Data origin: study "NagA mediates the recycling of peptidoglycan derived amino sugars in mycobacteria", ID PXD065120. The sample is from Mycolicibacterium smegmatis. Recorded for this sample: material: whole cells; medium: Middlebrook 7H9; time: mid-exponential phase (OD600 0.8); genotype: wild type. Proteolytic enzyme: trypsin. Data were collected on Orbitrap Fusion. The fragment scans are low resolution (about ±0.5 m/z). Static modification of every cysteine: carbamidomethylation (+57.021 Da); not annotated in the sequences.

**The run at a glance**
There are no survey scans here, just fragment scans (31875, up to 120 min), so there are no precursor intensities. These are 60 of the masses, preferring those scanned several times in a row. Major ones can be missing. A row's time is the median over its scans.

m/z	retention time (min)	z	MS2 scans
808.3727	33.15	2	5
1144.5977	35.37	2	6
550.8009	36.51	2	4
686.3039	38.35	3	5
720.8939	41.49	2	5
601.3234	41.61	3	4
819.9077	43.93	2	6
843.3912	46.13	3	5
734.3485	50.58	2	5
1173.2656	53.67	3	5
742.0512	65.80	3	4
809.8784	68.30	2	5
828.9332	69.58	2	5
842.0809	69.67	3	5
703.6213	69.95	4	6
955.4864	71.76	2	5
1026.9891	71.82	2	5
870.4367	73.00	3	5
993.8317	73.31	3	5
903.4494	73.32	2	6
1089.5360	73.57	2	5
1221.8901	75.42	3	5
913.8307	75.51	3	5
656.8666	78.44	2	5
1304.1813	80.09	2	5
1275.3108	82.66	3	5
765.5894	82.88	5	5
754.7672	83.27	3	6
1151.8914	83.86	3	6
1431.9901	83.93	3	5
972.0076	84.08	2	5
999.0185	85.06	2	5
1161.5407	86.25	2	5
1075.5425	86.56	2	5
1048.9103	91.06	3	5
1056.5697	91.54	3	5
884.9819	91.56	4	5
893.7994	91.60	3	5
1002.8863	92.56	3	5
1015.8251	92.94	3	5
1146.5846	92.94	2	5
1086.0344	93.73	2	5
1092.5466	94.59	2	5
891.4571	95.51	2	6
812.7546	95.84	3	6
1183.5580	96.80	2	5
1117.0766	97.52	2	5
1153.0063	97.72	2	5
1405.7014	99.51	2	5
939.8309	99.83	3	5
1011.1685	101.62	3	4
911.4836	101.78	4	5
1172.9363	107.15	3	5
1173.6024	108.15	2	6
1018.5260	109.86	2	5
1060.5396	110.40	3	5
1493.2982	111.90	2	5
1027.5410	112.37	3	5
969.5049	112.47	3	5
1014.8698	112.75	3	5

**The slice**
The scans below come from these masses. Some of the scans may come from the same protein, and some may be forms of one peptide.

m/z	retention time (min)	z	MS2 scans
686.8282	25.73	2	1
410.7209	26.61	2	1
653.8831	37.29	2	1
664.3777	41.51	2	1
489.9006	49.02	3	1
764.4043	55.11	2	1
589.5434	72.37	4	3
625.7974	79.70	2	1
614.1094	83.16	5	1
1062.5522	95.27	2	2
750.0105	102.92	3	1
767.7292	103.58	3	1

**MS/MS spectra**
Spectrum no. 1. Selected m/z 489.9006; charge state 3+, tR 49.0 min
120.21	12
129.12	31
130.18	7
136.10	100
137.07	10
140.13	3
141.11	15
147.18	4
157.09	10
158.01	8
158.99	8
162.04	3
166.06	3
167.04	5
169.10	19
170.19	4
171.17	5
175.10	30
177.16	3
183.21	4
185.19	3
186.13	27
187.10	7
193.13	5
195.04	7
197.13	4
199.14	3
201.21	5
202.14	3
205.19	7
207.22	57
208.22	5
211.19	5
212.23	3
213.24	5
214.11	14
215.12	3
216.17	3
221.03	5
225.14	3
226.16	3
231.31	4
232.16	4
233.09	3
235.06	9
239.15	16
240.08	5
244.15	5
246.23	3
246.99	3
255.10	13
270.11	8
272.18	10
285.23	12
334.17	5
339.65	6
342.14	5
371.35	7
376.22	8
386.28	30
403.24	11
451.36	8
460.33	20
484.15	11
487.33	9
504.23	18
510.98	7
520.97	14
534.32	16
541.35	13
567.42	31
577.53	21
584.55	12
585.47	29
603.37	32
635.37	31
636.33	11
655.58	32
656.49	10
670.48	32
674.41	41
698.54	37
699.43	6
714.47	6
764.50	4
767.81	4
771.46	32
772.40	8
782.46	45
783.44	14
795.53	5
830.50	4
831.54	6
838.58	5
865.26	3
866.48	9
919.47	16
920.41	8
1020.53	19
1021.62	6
Candidate peptides:
1) AYNVTHFTMMPR [confident, 99%]
Explained peaks:
120.21  Imm-F
136.10  Imm-Y
157.09  y1-H2O
175.10  y1
207.22  a2
235.06  b2
272.18  y2
386.28  y3-NH3
403.24  y3
460.33  y7++
484.15  p-H2O+++
510.98  y8++
534.32  y4
635.37  y5
636.33  y5 13C
782.46  y6
783.44  y6 13C
919.47  y7
920.41  y7 13C
1020.53  y8
1021.62  y8 13C

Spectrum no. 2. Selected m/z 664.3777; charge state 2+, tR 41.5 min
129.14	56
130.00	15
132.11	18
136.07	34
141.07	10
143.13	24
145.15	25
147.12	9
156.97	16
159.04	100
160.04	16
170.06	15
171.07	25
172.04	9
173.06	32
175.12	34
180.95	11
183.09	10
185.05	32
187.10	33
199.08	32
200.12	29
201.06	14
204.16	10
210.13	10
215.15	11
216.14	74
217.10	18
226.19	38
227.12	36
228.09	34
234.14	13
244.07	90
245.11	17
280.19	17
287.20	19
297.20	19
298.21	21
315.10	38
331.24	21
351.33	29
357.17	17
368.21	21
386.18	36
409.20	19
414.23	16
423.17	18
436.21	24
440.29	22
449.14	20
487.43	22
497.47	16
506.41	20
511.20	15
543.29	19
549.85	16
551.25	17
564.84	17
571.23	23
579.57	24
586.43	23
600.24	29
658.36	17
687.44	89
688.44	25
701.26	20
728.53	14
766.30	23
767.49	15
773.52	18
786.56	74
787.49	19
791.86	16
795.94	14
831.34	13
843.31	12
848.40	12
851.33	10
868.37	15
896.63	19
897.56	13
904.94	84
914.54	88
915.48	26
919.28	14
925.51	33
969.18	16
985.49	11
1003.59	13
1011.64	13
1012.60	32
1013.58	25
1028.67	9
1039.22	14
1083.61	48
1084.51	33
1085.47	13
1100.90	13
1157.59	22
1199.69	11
Candidate peptides:
1) GLGWQVTVRPSK [confident, 99%]
Explained peaks:
129.14  y1-H2O
143.13  a2
147.12  y1
159.04  Imm-W
171.07  b2
210.13  b3-H2O
234.14  y2
331.24  y3
386.18  a4
414.23  b4
487.43  y4
579.57  y10++
586.43  y5
687.44  y6
688.44  y6 13C
786.56  y7
787.49  y7 13C
914.54  y8
915.48  y8 13C
1157.59  y10

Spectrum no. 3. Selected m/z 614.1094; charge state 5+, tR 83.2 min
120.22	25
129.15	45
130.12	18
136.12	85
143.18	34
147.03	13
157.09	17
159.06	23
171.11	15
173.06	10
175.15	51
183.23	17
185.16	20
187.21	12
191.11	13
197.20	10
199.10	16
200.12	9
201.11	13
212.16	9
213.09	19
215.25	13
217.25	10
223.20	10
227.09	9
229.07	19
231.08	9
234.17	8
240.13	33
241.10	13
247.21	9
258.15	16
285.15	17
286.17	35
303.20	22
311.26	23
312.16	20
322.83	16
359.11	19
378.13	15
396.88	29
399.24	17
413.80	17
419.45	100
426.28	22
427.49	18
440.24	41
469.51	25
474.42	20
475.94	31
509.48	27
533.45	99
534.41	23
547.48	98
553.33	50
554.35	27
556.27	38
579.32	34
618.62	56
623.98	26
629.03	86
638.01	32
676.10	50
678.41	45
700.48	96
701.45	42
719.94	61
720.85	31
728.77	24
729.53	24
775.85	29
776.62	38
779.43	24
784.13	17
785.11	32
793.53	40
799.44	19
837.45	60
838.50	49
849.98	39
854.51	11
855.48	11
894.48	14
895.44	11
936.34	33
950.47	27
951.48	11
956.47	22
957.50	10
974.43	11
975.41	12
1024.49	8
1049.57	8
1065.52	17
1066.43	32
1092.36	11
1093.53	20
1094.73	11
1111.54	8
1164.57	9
Candidate peptides:
1) EQALNRFDHYVTELDGLDIHFIHQR [confident, 99%]
Explained peaks:
120.22  Imm-F
136.12  Imm-Y
157.09  y1-H2O
175.15  y1
240.13  b2-H2O
258.15  b2
285.15  y2-H2O
303.20  y2
419.45  y6++
440.24  y3
475.94  y7++
533.45  y8++
553.33  y4
556.27  b5
638.01  b10++
676.10  y11++
700.48  y5
701.45  y5 13C
793.53  b13-H2O++
837.45  y6
950.47  y7
951.48  y7 13C
956.47  b8-H2O
957.50  b8-H2O 13C
974.43  b8
1065.52  y8
1093.53  b9-H2O
1094.73  b9-H2O 13C
1111.54  b9

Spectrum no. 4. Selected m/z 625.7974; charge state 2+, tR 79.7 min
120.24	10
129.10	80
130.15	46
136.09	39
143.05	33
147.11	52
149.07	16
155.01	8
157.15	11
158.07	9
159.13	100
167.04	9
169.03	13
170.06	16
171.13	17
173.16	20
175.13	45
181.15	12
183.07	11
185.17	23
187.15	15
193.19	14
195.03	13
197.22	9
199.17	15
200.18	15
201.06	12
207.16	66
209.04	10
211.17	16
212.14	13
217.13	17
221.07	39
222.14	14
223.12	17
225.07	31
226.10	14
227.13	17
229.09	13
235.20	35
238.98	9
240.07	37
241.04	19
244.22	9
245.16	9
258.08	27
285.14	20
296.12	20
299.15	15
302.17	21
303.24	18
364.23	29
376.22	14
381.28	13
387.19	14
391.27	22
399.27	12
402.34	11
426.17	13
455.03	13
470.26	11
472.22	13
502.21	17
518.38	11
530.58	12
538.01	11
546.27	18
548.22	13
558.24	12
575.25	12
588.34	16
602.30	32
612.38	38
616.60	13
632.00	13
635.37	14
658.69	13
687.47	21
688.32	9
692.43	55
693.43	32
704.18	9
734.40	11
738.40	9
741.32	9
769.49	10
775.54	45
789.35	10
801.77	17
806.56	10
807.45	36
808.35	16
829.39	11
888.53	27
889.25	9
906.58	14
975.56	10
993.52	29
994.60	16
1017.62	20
Candidate peptides:
1) EQWDGPFMLK [confident, 99%]
Explained peaks:
120.24  Imm-F
129.10  y1-H2O
147.11  y1
159.13  Imm-W
240.07  b2-H2O
258.08  b2
391.27  y3
426.17  b3-H2O
635.37  y5
692.43  y6
693.43  y6 13C
807.45  y7
808.35  y7 13C
993.52  y8
994.60  y8 13C

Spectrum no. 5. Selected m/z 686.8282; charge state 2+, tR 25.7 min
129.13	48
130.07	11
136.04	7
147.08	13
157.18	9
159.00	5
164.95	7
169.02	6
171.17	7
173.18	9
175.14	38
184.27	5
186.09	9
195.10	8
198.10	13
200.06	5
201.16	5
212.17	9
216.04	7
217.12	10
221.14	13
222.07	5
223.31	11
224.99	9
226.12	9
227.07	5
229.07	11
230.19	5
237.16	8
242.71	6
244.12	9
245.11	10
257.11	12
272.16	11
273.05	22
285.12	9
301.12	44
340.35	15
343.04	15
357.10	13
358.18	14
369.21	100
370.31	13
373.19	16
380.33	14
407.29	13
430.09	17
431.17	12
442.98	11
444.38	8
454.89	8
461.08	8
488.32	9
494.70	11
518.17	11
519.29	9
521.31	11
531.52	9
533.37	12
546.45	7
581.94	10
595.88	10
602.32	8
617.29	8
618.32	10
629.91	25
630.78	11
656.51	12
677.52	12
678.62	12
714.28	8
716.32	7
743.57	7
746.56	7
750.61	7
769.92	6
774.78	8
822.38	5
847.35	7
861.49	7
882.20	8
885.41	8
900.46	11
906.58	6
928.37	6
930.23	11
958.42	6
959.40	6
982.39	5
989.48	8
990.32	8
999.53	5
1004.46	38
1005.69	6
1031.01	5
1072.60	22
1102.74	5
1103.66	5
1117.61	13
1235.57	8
Candidate peptides:
1) HYGSTLTEDPPR [confident, 99%]
Explained peaks:
136.04  Imm-Y
157.18  y1-H2O
175.14  y1
272.16  y2
301.12  b2
358.18  b3
369.21  y3
370.31  y3 13C
518.17  a5
618.32  y11++
714.28  y6
861.49  a8
1004.46  b9
1072.60  y10
1235.57  y11

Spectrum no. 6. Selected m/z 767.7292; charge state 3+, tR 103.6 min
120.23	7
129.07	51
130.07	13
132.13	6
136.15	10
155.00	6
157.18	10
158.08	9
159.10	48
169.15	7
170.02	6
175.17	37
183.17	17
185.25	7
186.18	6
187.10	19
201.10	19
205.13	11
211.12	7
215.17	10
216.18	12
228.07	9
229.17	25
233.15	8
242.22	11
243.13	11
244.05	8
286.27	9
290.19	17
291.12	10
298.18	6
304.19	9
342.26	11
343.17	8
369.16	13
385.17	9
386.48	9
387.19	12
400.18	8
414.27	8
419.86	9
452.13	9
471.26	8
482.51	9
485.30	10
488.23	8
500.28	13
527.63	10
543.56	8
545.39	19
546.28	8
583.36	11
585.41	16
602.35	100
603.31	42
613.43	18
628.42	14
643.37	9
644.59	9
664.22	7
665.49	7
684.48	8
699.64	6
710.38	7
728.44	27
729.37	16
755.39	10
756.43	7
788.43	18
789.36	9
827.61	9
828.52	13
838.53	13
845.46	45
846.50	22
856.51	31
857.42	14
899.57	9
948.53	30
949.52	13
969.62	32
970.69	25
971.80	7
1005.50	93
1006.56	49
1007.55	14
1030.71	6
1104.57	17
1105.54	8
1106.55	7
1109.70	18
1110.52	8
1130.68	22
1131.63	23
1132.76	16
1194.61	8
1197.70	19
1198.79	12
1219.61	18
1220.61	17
Candidate peptides:
1) (ac)-M(ox)QLLTSDTVTSPISLGNAAPAR [possible, 50%]
Explained peaks:
157.18  y1-H2O
175.17  y1
229.17  y2-NH3
290.19  a2
414.27  y4
485.30  y5
838.53  y9-H2O
856.51  y9
857.42  y9 13C
948.53  b8
949.52  b8 13C
969.62  y10
1130.68  b10-H2O
1131.63  b10-NH3
1132.76  b10-NH3 13C

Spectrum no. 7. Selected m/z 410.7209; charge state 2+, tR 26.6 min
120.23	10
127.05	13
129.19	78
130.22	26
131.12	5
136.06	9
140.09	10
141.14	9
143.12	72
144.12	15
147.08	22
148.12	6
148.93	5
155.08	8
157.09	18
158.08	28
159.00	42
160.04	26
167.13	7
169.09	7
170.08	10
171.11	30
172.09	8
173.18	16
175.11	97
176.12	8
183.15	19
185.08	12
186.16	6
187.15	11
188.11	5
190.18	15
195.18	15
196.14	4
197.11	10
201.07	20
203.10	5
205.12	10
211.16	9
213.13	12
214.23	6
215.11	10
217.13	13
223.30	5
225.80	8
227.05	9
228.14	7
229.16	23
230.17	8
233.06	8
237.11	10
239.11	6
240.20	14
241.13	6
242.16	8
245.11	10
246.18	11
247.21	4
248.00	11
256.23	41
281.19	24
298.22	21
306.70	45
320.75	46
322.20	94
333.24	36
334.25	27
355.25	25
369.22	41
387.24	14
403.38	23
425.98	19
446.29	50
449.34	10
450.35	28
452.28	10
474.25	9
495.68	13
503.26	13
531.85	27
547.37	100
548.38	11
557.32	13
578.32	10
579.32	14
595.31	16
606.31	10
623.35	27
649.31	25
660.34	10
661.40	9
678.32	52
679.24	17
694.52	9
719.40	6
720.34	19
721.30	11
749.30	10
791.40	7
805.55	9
Candidate peptides:
1) AAMTSLAR [confident, 99%]
Explained peaks:
143.12  b2
157.09  y1-H2O
158.08  y1-NH3
175.11  y1
229.16  y2-NH3
246.18  y2 or a3
446.29  y4
547.37  y5
548.38  y5 13C
557.32  b6-H2O
660.34  y6-H2O
678.32  y6
679.24  y6 13C

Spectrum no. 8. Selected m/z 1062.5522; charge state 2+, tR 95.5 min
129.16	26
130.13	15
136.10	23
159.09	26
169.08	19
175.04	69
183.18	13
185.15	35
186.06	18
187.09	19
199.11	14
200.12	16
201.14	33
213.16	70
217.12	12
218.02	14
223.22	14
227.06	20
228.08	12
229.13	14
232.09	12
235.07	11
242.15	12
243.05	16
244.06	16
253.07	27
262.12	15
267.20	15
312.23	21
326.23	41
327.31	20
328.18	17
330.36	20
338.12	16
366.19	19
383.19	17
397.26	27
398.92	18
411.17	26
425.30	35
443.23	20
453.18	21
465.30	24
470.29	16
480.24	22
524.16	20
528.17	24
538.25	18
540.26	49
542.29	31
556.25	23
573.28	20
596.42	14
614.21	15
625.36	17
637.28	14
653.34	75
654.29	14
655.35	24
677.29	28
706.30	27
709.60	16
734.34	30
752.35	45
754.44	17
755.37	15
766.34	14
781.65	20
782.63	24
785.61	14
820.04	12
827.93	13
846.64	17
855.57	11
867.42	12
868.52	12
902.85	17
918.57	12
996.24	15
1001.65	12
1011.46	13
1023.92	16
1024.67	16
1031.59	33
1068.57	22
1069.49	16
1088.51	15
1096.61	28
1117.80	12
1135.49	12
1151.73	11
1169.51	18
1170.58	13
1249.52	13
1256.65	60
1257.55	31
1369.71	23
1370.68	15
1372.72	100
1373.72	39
Candidate peptides:
1) SSIHDLVPEDILVPEGFTR [probable, 95%]
Explained peaks:
175.04  b2 or y1
397.26  a4
425.30  b4
480.24  y4
540.26  b5
625.36  a6
653.34  b6
654.29  b6 13C
706.30  y6
734.34  b7-H2O
752.35  b7
918.57  y8
1031.59  y9
1372.72  y12
1373.72  y12 13C

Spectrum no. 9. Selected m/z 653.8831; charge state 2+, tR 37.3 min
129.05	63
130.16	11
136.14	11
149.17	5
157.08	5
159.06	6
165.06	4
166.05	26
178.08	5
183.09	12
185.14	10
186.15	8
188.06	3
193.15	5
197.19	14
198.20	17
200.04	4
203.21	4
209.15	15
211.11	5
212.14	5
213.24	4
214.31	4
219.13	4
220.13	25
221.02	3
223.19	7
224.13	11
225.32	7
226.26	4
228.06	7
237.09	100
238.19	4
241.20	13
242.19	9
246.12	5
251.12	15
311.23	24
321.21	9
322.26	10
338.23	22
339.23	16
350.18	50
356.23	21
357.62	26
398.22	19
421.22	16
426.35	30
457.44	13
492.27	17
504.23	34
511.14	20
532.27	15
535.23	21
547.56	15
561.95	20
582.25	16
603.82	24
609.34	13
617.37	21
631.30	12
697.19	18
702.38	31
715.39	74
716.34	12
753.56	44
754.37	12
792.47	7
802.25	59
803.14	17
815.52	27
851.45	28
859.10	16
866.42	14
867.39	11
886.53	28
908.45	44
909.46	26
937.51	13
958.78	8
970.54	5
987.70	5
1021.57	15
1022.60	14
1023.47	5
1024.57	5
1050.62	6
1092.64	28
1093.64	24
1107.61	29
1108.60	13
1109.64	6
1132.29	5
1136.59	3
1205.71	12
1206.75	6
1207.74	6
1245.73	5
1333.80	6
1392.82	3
Candidate peptides:
1) VHIAALAVGTAQR [confident, 98%]
Explained peaks:
157.08  y1-H2O
209.15  a2
219.13  b2-H2O
237.09  b2
322.26  a3
350.18  b3
356.23  y3-H2O
421.22  b4
492.27  b5
532.27  y5
631.30  y6
702.38  y7
815.52  y8
886.53  y9

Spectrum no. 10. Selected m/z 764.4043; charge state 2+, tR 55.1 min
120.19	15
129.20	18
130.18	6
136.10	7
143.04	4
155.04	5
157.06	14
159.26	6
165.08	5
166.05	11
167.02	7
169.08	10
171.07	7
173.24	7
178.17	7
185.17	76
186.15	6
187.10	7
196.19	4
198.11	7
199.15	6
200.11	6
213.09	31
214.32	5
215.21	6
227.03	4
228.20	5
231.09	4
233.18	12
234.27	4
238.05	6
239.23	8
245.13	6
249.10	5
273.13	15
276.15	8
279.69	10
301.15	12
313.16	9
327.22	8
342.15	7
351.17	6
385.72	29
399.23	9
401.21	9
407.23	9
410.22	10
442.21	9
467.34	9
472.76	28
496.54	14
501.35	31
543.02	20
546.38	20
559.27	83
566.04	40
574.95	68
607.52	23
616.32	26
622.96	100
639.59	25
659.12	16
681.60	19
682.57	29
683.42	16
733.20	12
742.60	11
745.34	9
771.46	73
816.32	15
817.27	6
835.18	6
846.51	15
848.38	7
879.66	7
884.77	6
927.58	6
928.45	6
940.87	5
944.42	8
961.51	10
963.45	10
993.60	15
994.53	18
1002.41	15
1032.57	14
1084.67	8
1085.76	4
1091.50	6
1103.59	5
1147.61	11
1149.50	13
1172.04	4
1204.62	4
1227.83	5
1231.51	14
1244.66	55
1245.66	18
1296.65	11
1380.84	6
Candidate peptides:
1) IAVPDADLDDLKSR [confident, 99%]
Explained peaks:
157.06  a2 or y1-H2O
185.17  b2
245.13  y2-NH3
496.54  b5
622.96  y11++
682.57  b7
683.42  b7 13C
733.20  y6
846.51  y7
944.42  y8-NH3
961.51  y8
1032.57  y9
1147.61  y10
1244.66  y11
1245.66  y11 13C

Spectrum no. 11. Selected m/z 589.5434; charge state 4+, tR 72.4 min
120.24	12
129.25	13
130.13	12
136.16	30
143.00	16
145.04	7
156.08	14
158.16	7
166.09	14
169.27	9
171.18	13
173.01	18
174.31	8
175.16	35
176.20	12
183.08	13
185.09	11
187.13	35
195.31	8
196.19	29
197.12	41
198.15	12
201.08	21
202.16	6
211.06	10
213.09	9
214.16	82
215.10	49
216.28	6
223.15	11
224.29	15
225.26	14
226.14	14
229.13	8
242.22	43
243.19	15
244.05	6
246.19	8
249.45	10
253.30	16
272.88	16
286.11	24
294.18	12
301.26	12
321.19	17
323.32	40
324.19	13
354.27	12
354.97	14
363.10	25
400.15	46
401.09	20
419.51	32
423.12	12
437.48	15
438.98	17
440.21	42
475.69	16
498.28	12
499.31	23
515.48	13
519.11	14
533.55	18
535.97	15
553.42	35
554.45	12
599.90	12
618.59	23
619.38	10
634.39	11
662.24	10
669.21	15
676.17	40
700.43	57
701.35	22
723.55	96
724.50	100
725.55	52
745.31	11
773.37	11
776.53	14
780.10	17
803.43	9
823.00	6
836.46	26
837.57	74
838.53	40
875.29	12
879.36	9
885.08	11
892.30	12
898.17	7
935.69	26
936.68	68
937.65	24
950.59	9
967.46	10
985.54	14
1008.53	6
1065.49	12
Against scan 3, this peptide measures about 711.37 Da lighter. Shared peaks include that scan's y3, y4, y5, y6, y6++, y7, y8 and y11++. Shifted by that mass: that scan's b9 to 400.15 (b3 here).
Candidate peptides:
1) FDHYVTELDGLDIHFIHQR [confident, 99%]
Explained peaks:
136.16  Imm-Y
158.16  y1-NH3
175.16  y1
400.15  b3
419.51  y6++
440.21  y3
553.42  y4
554.45  y4 13C
618.59  y10++
662.24  b5
676.17  y11++
700.43  y5
701.35  y5 13C
837.57  y6
838.53  y6 13C
892.30  b7
950.59  y7
1065.49  y8

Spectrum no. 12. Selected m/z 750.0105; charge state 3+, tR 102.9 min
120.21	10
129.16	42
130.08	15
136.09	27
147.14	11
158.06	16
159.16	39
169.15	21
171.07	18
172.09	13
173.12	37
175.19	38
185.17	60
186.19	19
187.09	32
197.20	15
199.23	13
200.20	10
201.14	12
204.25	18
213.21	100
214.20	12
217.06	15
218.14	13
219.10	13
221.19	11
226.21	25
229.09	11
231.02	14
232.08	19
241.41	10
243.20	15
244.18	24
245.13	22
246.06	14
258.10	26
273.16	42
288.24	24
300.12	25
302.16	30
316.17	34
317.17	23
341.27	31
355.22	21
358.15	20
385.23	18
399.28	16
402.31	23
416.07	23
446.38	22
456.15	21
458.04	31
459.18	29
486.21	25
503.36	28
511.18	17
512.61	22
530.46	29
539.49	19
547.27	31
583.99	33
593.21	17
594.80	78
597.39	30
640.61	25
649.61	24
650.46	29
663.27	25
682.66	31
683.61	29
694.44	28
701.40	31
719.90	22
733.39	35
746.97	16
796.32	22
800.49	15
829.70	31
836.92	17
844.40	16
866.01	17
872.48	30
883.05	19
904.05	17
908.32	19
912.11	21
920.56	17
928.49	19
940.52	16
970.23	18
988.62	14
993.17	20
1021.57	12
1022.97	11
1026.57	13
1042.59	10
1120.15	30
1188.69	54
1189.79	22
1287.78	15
Candidate peptides:
1) TGNRCCISAAPYRGVSCYR [probable, 85%]
Explained peaks:
136.09  Imm-Y
159.16  b2
175.19  y1
273.16  b3
511.18  b9++
594.80  b11++
650.46  y11++
844.40  b7-H2O
988.62  y16++
1042.59  y8-H2O
1188.69  b11
1189.79  b11 13C

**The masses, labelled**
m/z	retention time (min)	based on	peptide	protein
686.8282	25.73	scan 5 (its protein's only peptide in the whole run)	HYGSTLTEDPPR	Dehydrogenase (I7F8I2) (rests on one peptide)
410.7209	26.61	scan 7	AAMTSLAR	Acyl-CoA dehydrogenase (A0QUH1)
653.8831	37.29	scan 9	VHIAALAVGTAQR	Acyl-CoA dehydrogenase (A0QUH1)
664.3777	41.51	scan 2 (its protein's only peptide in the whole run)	GLGWQVTVRPSK	MSMEG_1480 (rests on one peptide)
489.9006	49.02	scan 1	AYNVTHFTMMPR	Epoxide hydrolase (I7GFL3)
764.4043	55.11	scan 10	IAVPDADLDDLKSR	Epoxide hydrolase (I7GFL3)
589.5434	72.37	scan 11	FDHYVTELDGLDIHFIHQR	Epoxide hydrolase (I7GFL3)
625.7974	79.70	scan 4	EQWDGPFMLK	mftD
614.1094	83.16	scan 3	EQALNRFDHYVTELDGLDIHFIHQR	Epoxide hydrolase (I7GFL3)
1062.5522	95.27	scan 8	SSIHDLVPEDILVPEGFTR	mftD
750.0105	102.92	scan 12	TGNRCCISAAPYRGVSCYR	-
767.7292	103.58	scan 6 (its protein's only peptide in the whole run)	(ac)-M(ox)QLLTSDTVTSPISLGNAAPAR (uncertain)	SMP-30/Gluconolaconase/LRE domain protein (I7GFK1), if the peptide is right (rests on one peptide)

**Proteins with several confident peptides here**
- Scans 1, 3, 10 and 11: 4 peptides of Epoxide hydrolase (MSMEI_5509, I7GFL3). These scans cover residues 11-24, 65-89 and 334-345 of its 370 residues.
- Scans 4 and 8: 2 peptides of Pre-mycofactocin synthase (mftD, A0QSB9). These scans cover residues 248-257 and 371-389 of its 399 residues.
- Scans 7 and 9: 2 peptides of Acyl-CoA dehydrogenase (MSMEG_2205, A0QUH1). These scans cover residues 246-253 and 256-268 of its 397 residues.